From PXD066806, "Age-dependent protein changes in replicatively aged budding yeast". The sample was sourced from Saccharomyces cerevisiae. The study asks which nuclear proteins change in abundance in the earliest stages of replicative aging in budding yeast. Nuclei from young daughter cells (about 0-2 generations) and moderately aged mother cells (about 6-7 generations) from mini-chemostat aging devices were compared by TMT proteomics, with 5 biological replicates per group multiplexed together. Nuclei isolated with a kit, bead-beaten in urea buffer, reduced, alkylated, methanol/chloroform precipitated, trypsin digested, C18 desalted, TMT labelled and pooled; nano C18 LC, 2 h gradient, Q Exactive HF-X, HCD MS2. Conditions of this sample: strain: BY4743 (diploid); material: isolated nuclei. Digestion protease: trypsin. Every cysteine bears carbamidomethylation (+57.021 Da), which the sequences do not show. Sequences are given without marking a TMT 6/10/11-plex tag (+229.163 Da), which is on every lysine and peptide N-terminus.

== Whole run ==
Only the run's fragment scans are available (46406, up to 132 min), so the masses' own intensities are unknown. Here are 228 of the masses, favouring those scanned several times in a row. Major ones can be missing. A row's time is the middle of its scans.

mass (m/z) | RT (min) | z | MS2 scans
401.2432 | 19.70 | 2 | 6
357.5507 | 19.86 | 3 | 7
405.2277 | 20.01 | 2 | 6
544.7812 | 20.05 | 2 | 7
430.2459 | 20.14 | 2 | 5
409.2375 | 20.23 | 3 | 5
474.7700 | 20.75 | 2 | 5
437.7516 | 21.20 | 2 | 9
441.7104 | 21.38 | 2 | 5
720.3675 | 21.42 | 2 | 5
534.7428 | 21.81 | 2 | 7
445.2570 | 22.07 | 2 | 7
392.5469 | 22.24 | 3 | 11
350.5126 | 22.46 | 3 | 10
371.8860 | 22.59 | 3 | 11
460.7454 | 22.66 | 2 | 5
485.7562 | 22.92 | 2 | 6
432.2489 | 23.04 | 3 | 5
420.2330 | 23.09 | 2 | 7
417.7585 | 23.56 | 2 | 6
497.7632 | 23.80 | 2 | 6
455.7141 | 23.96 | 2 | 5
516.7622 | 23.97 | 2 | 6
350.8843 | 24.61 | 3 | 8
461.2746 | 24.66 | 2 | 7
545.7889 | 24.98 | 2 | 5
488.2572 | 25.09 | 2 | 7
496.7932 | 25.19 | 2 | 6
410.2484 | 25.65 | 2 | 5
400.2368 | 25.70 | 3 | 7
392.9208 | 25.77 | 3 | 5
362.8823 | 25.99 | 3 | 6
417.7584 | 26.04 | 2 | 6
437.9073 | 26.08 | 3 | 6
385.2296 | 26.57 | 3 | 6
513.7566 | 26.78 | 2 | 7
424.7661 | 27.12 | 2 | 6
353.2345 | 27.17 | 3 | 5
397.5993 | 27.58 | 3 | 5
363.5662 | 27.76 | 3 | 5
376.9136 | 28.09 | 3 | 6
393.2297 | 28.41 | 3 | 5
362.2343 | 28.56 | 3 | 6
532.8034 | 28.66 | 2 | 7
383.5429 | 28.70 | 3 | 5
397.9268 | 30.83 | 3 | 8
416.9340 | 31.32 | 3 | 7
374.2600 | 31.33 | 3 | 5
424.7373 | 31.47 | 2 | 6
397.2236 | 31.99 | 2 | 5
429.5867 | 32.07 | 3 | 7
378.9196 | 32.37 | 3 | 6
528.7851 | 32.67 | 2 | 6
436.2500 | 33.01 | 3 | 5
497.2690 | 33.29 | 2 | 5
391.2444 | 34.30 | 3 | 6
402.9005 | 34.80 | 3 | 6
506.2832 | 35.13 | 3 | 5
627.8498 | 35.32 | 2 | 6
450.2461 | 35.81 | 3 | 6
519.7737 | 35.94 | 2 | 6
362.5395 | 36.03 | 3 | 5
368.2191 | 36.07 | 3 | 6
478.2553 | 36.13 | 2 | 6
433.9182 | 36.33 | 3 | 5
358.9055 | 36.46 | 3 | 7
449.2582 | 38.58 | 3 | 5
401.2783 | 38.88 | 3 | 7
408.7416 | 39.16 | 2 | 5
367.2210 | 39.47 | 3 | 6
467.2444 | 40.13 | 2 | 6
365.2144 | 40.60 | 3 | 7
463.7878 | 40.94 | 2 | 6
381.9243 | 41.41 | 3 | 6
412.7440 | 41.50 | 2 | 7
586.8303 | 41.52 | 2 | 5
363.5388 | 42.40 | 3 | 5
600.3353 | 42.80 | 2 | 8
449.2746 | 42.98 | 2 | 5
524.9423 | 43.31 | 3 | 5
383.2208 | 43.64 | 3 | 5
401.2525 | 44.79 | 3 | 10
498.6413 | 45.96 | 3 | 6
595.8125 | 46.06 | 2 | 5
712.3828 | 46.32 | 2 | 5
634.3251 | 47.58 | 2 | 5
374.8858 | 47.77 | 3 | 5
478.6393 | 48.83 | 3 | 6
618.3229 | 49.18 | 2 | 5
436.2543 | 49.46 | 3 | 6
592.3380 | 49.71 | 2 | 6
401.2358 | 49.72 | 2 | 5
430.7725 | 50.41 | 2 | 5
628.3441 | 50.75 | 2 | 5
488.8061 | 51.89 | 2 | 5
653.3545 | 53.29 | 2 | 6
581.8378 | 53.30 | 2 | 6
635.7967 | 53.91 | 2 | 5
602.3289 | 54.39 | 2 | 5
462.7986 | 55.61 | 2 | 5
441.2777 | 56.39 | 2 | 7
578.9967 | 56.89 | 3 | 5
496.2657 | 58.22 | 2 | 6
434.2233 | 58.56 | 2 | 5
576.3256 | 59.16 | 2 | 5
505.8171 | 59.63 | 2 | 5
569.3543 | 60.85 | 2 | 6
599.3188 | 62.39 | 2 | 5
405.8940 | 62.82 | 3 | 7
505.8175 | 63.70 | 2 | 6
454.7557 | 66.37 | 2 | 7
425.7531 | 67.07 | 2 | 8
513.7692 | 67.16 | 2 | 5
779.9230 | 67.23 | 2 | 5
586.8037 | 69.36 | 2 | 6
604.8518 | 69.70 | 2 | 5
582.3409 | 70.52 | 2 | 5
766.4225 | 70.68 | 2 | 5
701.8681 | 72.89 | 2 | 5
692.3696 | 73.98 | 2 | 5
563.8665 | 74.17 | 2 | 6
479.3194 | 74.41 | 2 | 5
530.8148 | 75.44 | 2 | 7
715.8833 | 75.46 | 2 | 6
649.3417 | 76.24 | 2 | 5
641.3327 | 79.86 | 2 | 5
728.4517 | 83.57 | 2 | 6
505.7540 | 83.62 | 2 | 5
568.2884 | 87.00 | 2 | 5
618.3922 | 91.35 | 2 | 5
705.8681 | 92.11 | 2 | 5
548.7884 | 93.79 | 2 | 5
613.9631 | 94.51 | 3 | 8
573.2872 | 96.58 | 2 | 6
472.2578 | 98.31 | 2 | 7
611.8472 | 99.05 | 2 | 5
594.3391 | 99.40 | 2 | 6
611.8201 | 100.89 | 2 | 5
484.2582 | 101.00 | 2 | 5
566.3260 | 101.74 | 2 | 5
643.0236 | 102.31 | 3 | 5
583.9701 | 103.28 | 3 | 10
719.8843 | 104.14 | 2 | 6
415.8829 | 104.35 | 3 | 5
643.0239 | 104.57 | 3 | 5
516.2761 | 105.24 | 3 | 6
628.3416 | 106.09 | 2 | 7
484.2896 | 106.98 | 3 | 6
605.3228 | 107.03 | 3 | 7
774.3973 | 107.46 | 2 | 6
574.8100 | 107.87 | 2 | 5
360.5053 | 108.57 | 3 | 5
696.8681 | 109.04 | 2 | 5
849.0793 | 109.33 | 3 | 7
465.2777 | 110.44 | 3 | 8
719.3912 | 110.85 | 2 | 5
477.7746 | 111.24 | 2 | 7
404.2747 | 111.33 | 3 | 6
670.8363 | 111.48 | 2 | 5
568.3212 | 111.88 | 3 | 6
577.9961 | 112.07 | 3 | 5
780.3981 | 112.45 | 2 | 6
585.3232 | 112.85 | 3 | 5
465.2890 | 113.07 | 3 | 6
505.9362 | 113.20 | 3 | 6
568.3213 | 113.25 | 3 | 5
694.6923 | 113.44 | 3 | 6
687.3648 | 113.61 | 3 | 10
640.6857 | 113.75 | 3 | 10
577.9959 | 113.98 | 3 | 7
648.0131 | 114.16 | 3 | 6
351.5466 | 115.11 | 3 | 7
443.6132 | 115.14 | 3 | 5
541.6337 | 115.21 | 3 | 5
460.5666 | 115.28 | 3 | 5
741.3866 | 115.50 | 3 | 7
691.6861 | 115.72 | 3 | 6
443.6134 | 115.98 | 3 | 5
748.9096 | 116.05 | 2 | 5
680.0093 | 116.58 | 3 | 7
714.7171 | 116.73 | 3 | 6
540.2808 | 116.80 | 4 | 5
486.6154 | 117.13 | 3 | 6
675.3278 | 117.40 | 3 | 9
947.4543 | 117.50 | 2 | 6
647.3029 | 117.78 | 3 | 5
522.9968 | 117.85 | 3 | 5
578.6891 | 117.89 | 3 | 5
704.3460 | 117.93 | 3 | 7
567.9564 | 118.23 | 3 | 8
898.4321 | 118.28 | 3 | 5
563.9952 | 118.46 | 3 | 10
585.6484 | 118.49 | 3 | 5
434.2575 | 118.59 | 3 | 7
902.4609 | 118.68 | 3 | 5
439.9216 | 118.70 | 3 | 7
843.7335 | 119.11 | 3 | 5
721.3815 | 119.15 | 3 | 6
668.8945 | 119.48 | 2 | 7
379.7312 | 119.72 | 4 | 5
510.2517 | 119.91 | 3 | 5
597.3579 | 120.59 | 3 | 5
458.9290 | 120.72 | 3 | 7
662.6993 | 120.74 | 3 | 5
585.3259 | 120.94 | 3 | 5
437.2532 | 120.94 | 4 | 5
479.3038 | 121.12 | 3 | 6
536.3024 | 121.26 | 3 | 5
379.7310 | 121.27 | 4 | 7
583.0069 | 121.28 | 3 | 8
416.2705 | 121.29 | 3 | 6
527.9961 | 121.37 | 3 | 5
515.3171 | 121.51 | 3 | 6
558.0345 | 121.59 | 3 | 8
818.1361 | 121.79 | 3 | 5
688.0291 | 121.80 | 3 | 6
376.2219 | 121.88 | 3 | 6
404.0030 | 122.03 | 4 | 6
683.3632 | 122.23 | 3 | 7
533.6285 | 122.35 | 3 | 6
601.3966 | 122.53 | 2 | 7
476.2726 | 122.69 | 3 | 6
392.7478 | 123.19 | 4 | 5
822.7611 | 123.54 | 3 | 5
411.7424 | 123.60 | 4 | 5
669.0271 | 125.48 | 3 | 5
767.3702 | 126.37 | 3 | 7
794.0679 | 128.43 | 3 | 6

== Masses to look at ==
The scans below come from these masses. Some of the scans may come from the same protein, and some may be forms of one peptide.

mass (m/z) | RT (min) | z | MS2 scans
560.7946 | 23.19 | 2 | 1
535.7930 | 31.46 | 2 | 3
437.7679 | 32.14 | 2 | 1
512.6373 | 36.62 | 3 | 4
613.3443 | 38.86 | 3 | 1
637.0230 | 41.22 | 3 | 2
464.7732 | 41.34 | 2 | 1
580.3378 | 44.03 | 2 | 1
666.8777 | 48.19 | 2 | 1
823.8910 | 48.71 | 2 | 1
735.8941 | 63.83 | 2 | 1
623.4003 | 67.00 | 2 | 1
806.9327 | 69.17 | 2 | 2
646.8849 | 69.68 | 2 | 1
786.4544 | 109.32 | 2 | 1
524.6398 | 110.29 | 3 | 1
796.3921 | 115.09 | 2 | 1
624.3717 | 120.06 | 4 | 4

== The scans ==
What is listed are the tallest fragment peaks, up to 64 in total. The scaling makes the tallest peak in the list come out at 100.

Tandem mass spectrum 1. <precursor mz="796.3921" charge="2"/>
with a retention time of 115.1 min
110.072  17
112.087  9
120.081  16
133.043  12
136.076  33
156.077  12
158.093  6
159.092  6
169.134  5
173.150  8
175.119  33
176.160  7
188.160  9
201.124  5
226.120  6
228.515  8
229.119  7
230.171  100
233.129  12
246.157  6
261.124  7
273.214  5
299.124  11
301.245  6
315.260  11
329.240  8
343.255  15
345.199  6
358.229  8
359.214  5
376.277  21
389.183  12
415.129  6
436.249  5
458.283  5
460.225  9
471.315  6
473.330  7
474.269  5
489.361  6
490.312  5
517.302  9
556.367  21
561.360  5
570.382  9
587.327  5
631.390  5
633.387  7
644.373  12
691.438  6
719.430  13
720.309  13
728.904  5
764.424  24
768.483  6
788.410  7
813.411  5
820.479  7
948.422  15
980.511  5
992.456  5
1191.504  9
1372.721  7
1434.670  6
Sequence: none found

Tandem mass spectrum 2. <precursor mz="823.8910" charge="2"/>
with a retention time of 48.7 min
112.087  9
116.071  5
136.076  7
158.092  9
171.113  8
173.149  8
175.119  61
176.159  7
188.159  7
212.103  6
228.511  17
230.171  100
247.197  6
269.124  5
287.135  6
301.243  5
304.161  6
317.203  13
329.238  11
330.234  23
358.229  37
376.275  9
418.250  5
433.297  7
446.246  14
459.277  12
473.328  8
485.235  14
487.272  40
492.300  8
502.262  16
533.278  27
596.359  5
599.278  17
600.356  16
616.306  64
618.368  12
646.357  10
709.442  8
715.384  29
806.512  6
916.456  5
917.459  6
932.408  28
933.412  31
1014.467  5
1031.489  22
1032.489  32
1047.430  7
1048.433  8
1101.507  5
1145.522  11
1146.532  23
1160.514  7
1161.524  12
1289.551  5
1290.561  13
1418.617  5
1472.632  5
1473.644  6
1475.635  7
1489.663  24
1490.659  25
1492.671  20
Sequence: QEIDSNDNPTER [near certain]
Annotated peaks:
R-NH3 immonium	112.087
y1-NH3	158.092
y1	175.119
int(NP)	212.103
cleaved tag	230.171
y2-NH3	287.135
y2	304.161
a1	330.234
b1	358.229
a2	459.277
y4-NH3	485.235
b2	487.272
y4	502.262
y5-NH3	599.278
b3	600.356
y5	616.306
b4	715.384
b6	916.456
b6 M+1	917.459
y8	932.408
y8 M+1	933.412
b7-NH3	1014.467
b7	1031.489
y9	1047.430
y9 M+1	1048.433
b8	1145.522
y10	1160.514
y11	1289.551

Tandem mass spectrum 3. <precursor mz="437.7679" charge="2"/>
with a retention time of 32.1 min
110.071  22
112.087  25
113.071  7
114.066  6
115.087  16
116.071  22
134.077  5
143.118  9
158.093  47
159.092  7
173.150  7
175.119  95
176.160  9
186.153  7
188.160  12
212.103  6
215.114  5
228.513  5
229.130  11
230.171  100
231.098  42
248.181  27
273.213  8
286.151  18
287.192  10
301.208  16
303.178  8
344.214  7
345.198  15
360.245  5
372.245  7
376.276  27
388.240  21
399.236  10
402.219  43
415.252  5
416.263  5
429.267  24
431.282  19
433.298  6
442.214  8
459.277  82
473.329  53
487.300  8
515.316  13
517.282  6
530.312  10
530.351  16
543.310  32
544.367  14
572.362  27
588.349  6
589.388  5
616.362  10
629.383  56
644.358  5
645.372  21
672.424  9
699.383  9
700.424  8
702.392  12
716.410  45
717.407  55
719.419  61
Sequence: GTAIGAR [near certain]
Annotated peaks:
R-NH3 immonium	112.087
y1-NH3	158.093
y1	175.119
y2-NH3	229.130
cleaved tag	230.171
y3-NH3	286.151
b1	287.192
y3	303.178
a2	360.245
b2	388.240
y4-NH3	399.236
y4	416.263
a3	431.282
b3	459.277
y5	487.300
a4	544.367
b4	572.362
y6	588.349
b5	629.383
a6	672.424
b6	700.424

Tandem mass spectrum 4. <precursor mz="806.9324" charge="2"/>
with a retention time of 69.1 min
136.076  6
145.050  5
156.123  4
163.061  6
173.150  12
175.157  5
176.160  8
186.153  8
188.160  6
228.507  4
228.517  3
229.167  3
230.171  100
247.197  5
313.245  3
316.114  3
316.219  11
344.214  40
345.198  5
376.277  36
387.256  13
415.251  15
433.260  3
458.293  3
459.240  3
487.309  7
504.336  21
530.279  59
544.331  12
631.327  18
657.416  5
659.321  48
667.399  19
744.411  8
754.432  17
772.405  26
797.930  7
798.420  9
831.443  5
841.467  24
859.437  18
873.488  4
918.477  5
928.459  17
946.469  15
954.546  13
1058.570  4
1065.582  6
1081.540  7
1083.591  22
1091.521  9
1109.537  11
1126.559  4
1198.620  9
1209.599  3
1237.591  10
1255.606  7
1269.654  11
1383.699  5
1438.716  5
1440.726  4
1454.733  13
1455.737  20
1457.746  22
Sequence: NADELSSYQK [near certain]
Annotated peaks:
Y immonium	136.076
cleaved tag	230.171
int(ADE)	316.114
a1	316.219
b1	344.214
y1	376.277
a2	387.256
b2	415.251
y2-NH3	487.309
y2	504.336
b3	530.279
a4	631.327
b4	659.321
y3	667.399
a5	744.411
y4	754.432
b5	772.405
p-H2O++	797.930
p-NH3++	798.420
a6	831.443
y5	841.467
b6	859.437
a7	918.477
b7-H2O	928.459
b7	946.469
y6	954.546
y7-H2O	1065.582
a8	1081.540
y7	1083.591
b8-H2O	1091.521
b8	1109.537
y8	1198.620
a9	1209.599
b9	1237.591
y9	1269.654

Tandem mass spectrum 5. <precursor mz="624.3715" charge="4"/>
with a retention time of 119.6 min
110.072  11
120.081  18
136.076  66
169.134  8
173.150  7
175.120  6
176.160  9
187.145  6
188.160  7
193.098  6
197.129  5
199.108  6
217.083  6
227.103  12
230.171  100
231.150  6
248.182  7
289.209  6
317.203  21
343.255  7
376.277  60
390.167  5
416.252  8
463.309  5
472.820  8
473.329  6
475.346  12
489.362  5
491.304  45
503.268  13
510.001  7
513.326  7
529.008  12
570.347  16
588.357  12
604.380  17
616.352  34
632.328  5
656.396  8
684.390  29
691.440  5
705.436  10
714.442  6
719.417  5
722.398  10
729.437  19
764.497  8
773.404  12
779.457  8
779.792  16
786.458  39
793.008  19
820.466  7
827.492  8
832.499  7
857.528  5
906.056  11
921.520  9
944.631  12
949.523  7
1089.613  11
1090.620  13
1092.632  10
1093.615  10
Sequence: unassigned
A peptide near this m/z would explain some peaks: SEGLLGYTDTIDK (3+, m/z 624.01): y1 376.277, y2 491.304, b3 503.268, b4 616.352, y4 705.436, b5 729.437, b6 786.458, y5 820.466, b7 949.523

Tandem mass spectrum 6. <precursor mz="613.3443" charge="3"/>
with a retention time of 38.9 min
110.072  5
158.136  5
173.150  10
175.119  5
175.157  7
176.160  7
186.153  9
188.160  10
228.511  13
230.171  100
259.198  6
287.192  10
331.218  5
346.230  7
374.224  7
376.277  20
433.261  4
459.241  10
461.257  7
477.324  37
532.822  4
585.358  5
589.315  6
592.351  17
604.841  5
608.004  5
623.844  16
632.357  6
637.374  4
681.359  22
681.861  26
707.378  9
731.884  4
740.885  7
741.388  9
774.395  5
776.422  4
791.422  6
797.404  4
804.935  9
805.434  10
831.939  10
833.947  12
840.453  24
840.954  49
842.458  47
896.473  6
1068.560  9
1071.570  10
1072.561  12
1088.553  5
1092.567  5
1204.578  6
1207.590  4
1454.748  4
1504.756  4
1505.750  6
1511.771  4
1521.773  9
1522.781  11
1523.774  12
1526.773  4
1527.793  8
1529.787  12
Sequence: GSSAGANKDDTK [near certain]
Annotated peaks:
cleaved tag	230.171
a1	259.198
b1	287.192
a2	346.230
b2	374.224
y1	376.277
a3	433.261
b3	461.257
y2	477.324
y5++	532.822
b5	589.315
y3	592.351
b9++	623.844
b10++	681.359
b10++ M+1	681.861
y4	707.378
b11++	731.884
b7	774.395
y11++	776.422

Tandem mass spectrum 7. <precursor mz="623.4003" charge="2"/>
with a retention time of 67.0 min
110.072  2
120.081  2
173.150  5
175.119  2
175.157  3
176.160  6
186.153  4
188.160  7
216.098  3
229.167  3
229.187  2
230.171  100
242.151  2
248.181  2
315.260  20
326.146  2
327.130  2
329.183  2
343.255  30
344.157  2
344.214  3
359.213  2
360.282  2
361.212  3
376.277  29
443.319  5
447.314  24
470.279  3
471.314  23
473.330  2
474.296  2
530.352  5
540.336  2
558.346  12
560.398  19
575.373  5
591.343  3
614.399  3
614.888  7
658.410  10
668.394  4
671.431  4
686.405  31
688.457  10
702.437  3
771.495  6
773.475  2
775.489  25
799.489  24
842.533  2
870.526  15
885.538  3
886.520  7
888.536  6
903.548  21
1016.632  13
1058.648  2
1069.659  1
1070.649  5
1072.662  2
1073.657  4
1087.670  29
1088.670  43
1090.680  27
Sequence: LQSQLAK [near certain]
Annotated peaks:
int(QS)	216.098
cleaved tag	230.171
int(QL)	242.151
a1	315.260
int(QSQ-H2O)	326.146
int(SQL)	329.183
b1	343.255
int(QSQ)	344.157
y1	376.277
a2	443.319
y2	447.314
b2	471.314
a3	530.352
b3-H2O	540.336
b3	558.346
y3	560.398
p-H2O++	614.399
p-NH3++	614.888
a4	658.410
b4-H2O	668.394
y4-NH3	671.431
b4	686.405
y4	688.457
a5	771.495
y5	775.489
b5	799.489
a6	842.533
b6	870.526
y6-H2O	885.538
y6-NH3	886.520
y6	903.548

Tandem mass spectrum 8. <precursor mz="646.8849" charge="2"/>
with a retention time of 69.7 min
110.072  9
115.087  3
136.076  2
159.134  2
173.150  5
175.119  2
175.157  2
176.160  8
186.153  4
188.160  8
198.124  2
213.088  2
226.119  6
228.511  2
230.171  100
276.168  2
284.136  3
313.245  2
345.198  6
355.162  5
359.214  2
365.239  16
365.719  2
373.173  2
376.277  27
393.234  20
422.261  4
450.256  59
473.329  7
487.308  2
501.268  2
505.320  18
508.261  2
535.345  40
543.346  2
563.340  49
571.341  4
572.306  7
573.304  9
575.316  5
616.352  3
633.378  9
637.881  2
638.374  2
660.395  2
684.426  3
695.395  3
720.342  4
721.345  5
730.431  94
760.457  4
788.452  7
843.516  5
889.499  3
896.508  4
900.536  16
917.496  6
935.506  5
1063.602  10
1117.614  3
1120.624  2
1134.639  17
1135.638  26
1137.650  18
Sequence: YGLPQEK [near certain]
Annotated peaks:
Y immonium	136.076
int(PQ-CO)	198.124
int(PQ)	226.119
cleaved tag	230.171
int(PQE)	355.162
a1	365.239
y4++	365.719
y1	376.277
b1	393.234
y5++	422.261
b2	450.256
y2-H2O	487.308
y2	505.320
a3	535.345
b3	563.340
y3-NH3	616.352
y3	633.378
p-H2O++	637.881
p-NH3++	638.374
b4	660.395
y4	730.431
a5	760.457
b5	788.452
y5	843.516
a6	889.499
y6	900.536
b6	917.496

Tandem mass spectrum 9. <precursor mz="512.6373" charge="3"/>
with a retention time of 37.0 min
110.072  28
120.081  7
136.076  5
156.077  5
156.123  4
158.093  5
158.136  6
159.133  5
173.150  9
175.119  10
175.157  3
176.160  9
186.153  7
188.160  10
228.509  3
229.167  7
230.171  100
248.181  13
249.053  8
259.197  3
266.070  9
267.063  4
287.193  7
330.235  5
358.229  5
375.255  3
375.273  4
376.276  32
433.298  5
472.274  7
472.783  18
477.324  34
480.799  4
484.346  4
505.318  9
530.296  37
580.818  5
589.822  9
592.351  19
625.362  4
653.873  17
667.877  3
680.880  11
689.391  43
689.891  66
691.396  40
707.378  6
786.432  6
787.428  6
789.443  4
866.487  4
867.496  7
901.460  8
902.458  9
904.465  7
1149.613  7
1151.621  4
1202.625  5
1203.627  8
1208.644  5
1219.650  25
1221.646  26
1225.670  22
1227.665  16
Compared with scan 6, the neutral mass is about 302.12 Da lighter. Shared peaks include scan 6's b1, y1, y2, y3 and y4. Moved by the same mass, divided by the ion's charge: that scan's b7 to 472.274 (b3 here), b9++ to 472.783 (b5++ here), b10++ to 530.296 (b6++ here), b11++ to 580.818 (b7++ here), y11++ to 625.362 (y7++ here).
Sequence: GANKDDTK [near certain]
Annotated peaks:
cleaved tag	230.171
a1	259.197
b1	287.193
a2	330.235
b2	358.229
y1	376.276
b3	472.274
b5++	472.783
y2	477.324
b6++	530.296
b7++	580.818
y3	592.351
y7++	625.362
y4	707.378

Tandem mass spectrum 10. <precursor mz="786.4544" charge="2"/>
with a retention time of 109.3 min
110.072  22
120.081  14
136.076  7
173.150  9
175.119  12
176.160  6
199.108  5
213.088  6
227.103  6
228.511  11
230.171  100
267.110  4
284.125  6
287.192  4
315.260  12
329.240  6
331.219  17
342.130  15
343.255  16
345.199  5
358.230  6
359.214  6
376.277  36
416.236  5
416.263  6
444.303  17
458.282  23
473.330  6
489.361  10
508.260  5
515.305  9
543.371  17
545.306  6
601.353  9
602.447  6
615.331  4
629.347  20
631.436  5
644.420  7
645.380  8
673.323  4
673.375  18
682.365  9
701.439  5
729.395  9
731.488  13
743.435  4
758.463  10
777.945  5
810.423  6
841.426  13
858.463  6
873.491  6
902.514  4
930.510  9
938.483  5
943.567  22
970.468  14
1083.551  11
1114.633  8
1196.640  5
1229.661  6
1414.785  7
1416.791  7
Sequence: IDGNPDELIK [near certain]
Annotated peaks:
cleaved tag	230.171
a1	315.260
int(PDE)	342.130
b1	343.255
y1	376.277
b2	458.282
y2	489.361
b3	515.305
a4	601.353
y3	602.447
y9++	615.331
b4	629.347
y4	731.488
p-NH3++	777.945
b6	841.426
y6	943.567
b7	970.468
b8	1083.551
y8	1114.633
b9	1196.640
y9	1229.661

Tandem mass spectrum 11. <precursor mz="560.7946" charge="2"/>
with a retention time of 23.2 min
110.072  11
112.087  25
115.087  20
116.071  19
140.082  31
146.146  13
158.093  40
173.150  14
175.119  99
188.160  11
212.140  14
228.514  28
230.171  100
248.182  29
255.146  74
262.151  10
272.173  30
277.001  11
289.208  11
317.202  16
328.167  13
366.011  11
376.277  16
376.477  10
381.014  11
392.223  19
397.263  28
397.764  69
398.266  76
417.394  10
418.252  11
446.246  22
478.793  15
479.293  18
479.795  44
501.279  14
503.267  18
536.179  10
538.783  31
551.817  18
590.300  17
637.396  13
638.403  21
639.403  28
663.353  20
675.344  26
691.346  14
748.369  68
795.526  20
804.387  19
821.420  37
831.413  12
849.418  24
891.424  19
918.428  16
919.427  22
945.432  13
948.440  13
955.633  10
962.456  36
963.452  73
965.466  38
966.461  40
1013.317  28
Sequence: SEGSTGTPR [near certain]
Annotated peaks:
R-NH3 immonium	112.087
y1-NH3	158.093
y1	175.119
cleaved tag	230.171
y2-NH3	255.146
y2	272.173
a1	289.208
b1	317.202
a2	418.252
b2	446.246
b3	503.267
b4	590.300
a5	663.353
y7	675.344
b5	691.346
b6	748.369
y8	804.387
a7	821.420
b7-H2O	831.413
b7	849.418

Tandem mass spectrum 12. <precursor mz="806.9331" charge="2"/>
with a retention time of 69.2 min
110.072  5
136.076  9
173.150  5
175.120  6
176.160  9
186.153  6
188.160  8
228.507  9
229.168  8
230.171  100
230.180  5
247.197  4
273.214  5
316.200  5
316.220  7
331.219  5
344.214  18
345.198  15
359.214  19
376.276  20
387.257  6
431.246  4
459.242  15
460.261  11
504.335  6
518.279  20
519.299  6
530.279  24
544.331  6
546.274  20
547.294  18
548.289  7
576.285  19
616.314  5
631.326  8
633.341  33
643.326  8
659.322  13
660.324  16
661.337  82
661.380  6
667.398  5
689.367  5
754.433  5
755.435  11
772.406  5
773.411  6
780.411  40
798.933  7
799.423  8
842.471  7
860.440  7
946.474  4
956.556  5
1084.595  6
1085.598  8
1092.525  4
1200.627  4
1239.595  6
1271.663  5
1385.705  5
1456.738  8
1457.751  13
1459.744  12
The same precursor as scan 4 and at about the same time. Recurring here: that scan's b3, b4, b5, b7, y1, y2, y3 and y4.
Sequence: NADELSSYQK [near certain]
Annotated peaks:
Y immonium	136.076
cleaved tag	230.171
a1	316.220
b1	344.214
y1	376.276
a2	387.257
y2	504.335
b3	530.279
a4	631.326
b4	659.322
y3	667.398
y4	754.433
b5	772.406
b7	946.474

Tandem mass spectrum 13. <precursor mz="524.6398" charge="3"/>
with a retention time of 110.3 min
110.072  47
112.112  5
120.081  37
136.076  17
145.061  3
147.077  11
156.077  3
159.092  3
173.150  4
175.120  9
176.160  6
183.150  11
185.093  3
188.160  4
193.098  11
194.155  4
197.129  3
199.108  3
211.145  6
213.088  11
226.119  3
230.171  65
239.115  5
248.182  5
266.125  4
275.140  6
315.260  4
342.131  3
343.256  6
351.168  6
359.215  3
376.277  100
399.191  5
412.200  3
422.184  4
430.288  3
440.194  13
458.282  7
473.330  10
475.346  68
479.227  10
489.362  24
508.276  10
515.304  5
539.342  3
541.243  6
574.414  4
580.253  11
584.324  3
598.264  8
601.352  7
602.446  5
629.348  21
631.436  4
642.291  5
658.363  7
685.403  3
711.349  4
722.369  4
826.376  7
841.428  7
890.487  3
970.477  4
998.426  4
The same neutral mass as scan 10, in a different charge state. Shared peaks include that scan's b2, b3, b4, b6, b7, y1, y2 and y3.
Sequence: IDGNPDELIK [near certain]
Annotated peaks:
cleaved tag	230.171
a1	315.260
int(PDE)	342.131
b1	343.256
y1	376.277
a2	430.288
b2	458.282
y2	489.362
b3	515.304
a4	601.352
y3	602.446
b4	629.348
b6	841.428
b7	970.477

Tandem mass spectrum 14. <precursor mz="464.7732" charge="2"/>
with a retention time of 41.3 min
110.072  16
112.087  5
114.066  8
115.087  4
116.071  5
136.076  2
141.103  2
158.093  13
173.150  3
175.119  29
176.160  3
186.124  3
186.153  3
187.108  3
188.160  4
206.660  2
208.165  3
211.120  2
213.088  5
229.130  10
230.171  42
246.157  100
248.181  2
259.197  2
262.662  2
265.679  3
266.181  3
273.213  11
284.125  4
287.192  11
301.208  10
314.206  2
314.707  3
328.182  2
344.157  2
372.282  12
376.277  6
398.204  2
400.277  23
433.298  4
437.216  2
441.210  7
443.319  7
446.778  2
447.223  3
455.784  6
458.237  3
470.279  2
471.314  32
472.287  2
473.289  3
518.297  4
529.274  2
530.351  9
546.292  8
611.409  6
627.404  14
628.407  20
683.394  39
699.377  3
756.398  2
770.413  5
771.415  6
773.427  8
Sequence: GLAPDAR [very likely]
Annotated peaks:
R-NH3 immonium	112.087
y1-NH3	158.093
y1	175.119
int(PD)	213.088
y2-NH3	229.130
cleaved tag	230.171
y2	246.157
a1	259.197
int(APD)	284.125
b1	287.192
y3-NH3	344.157
a2	372.282
b2	400.277
y4-NH3	441.210
a3	443.319
y4	458.237
b3	471.314
y5	529.274
b5	683.394

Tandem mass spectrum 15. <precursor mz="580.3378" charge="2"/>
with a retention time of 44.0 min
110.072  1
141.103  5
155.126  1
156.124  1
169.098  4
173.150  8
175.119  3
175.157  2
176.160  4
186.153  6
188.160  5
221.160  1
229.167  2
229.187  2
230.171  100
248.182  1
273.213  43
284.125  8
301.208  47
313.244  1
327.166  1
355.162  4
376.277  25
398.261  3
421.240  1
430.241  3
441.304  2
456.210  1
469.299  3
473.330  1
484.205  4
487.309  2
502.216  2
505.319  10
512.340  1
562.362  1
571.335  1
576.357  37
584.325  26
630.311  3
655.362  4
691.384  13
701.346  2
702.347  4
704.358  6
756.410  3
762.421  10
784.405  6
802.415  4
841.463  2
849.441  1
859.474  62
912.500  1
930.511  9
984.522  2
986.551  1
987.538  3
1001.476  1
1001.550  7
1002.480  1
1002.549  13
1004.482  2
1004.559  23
Sequence: APADAEK [near certain]
Annotated peaks:
int(PA-CO)	141.103
int(PA)	169.098
cleaved tag	230.171
a1	273.213
int(PAD)	284.125
b1	301.208
int(PADA)	355.162
y1	376.277
b2	398.261
y6-H2O++	421.240
y6++	430.241
a3	441.304
b3	469.299
int(PADAE)	484.205
y2-H2O	487.309
y2	505.319
p-H2O++	571.335
y3	576.357
b4	584.325
b5	655.362
y4	691.384
a6	756.410
y5	762.421
b6	784.405
y6-H2O	841.463
y6	859.474

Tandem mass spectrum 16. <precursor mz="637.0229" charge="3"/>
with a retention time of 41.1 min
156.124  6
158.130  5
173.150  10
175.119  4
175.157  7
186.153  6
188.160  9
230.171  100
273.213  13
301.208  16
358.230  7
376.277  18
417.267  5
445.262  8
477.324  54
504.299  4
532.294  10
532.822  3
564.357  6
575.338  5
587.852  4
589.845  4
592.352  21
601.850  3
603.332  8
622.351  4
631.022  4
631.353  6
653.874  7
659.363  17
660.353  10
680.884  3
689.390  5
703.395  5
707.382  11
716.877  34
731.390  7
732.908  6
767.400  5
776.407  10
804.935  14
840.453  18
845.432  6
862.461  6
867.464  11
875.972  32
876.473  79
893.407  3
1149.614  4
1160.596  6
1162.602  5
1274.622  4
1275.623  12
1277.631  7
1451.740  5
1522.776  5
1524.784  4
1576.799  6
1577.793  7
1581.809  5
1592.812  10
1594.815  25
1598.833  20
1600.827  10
Compared with scan 6, this peptide measures about 71.04 Da heavier. Recurring here: that scan's y1, y2, y3, y4 and y5++. Shifted by that mass: scan 6's b1 to 358.230 (b2 here), b2 to 445.262 (b3 here), b3 to 532.294 (b4 here), b5 to 660.353 (b6 here), b7 to 845.432 (b8 here).
Sequence: AGSSAGANKDDTK [near certain]
Annotated peaks:
cleaved tag	230.171
a1	273.213
b1	301.208
b2	358.230
y1	376.277
a3	417.267
b3	445.262
y2	477.324
a4	504.299
b4	532.294
y5++	532.822
a5	575.338
y6++	589.845
y3	592.352
b9++	601.850
b5	603.332
p-H2O+++	631.022
p-NH3+++	631.353
y8++	653.874
b10++	659.363
b6	660.353
y9-NH3++	680.884
y9++	689.390
a7	703.395
y4	707.382
b11++	716.877
b7	731.390
y10++	732.908
b12++	767.400
y12++	804.935
b8	845.432

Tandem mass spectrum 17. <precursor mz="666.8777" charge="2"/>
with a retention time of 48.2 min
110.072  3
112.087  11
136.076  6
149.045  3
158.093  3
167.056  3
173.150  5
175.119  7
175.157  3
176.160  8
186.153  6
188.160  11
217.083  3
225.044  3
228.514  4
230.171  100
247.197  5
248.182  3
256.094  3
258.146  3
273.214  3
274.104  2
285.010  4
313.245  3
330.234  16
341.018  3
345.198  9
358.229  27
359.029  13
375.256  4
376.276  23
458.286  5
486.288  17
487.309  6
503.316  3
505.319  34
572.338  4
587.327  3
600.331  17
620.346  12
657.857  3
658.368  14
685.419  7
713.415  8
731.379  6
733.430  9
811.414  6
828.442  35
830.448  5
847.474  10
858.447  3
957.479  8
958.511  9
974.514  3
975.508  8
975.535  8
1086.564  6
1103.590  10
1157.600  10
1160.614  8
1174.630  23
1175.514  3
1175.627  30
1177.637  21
Sequence: QQNLDEK [near certain]
Annotated peaks:
cleaved tag	230.171
a1	330.234
b1	358.229
y1	376.276
b2	486.288
y2-H2O	487.309
y2	505.319
a3	572.338
b3	600.331
y3	620.346
p-NH3++	658.368
a4	685.419
b4	713.415
y4	733.430
b5-NH3	811.414
b5	828.442
y5-NH3	830.448
y5	847.474
b6	957.479
y6-NH3	958.511
y6	975.535

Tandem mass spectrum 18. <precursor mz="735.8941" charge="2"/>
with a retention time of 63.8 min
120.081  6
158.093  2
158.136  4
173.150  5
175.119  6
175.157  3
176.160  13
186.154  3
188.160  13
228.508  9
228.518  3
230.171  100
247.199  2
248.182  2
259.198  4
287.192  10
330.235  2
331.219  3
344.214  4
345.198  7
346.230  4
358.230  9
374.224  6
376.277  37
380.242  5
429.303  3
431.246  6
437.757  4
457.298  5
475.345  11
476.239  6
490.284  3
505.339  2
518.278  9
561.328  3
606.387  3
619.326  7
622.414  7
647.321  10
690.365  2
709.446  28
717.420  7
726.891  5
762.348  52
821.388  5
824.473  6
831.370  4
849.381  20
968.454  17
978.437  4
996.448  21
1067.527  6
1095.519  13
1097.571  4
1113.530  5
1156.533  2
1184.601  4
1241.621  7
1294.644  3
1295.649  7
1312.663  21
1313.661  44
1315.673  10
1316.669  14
Sequence: GSGSEDSFVK [near certain]
Annotated peaks:
F immonium	120.081
cleaved tag	230.171
a1	259.198
b1	287.192
a2	346.230
b2	374.224
y1	376.277
b3	431.246
y2	475.345
a4	490.284
b4	518.278
a5	619.326
y3	622.414
b5	647.321
y4	709.446
p-H2O++	726.891
b6	762.348
a7	821.388
y5	824.473
b7-H2O	831.370
b7	849.381
a8	968.454
b8-H2O	978.437
b8	996.448
a9	1067.527
b9	1095.519
y8	1097.571
y9	1184.601

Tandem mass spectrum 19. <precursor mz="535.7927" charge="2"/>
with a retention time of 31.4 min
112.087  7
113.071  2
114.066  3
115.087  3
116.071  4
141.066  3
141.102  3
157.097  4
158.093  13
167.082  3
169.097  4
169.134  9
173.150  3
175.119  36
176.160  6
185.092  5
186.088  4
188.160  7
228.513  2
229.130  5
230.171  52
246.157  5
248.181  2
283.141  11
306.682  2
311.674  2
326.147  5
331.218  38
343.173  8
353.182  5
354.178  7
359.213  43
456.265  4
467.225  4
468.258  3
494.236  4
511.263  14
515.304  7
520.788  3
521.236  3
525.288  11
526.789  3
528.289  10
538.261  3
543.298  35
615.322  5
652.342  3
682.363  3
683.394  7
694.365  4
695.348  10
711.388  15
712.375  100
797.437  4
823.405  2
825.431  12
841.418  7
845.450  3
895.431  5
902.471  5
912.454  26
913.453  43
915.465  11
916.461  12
Sequence: EPSPANAR [near certain]
Annotated peaks:
R-NH3 immonium	112.087
int(PA-CO)	141.102
int(PS-CO)	157.097
y1-NH3	158.093
int(PS-H2O)	167.082
int(PA)	169.097
y1	175.119
int(PS)	185.092
int(AN)	186.088
y2-NH3	229.130
cleaved tag	230.171
y2	246.157
int(PAN)	283.141
a1	331.218
y3-NH3	343.173
int(PSPA)	353.182
int(PANA)	354.178
b1	359.213
b2	456.265
int(PSPAN)	467.225
y5-NH3	511.263
a3	515.304
b3-H2O	525.288
p-H2O++	526.789
y5	528.289
int(PSPANA)	538.261
b3	543.298
y6	615.322
a5	683.394
y7-H2O	694.365
y7-NH3	695.348
b5	711.388
y7	712.375
a6	797.437
b6	825.431

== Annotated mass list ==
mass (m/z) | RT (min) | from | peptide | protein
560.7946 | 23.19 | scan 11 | SEGSTGTPR | INH1
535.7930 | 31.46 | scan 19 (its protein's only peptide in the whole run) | EPSPANAR | SOD2 (rests on one peptide)
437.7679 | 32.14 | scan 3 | GTAIGAR | PRE5
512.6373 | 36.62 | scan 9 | GANKDDTK | EGD1
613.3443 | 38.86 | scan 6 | GSSAGANKDDTK | EGD1
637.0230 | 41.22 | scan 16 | AGSSAGANKDDTK | EGD1
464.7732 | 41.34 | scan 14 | GLAPDAR | PRE5
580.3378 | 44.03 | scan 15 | APADAEK | EGD1
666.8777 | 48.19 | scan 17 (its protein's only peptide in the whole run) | QQNLDEK | TED1 (rests on one peptide)
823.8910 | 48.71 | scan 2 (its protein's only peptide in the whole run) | QEIDSNDNPTER | MRP4 (rests on one peptide)
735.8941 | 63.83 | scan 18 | GSGSEDSFVK | INH1
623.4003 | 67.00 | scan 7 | LQSQLAK | EGD1
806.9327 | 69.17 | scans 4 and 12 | NADELSSYQK | PRE5
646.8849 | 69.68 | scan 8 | YGLPQEK | EGD1
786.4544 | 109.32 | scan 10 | IDGNPDELIK | PRE5
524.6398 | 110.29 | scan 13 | IDGNPDELIK | PRE5
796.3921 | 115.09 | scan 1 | unassigned | -
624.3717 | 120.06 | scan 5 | unassigned | -

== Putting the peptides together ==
- Scans 3, 4, 10, 12, 13 and 14: 4 peptides of Proteasome subunit alpha type-6 (PRE5, P40302). These scans cover residues 52-61, 76-82, 158-164 and 182-191 of its 234 residues.
- Scans 6, 7, 8, 9, 15 and 16: 6 peptides of Nascent polypeptide-associated complex subunit beta-1 (EGD1, Q02642). These scans cover residues 31-50, 91-97 and 132-138 of its 157 residues.
- Scans 11 and 18: 2 peptides of F(1)-ATPase inhibitor IF(1), mitochondrial (INH1, P01097). These scans cover residues 23-41 of its 85 residues.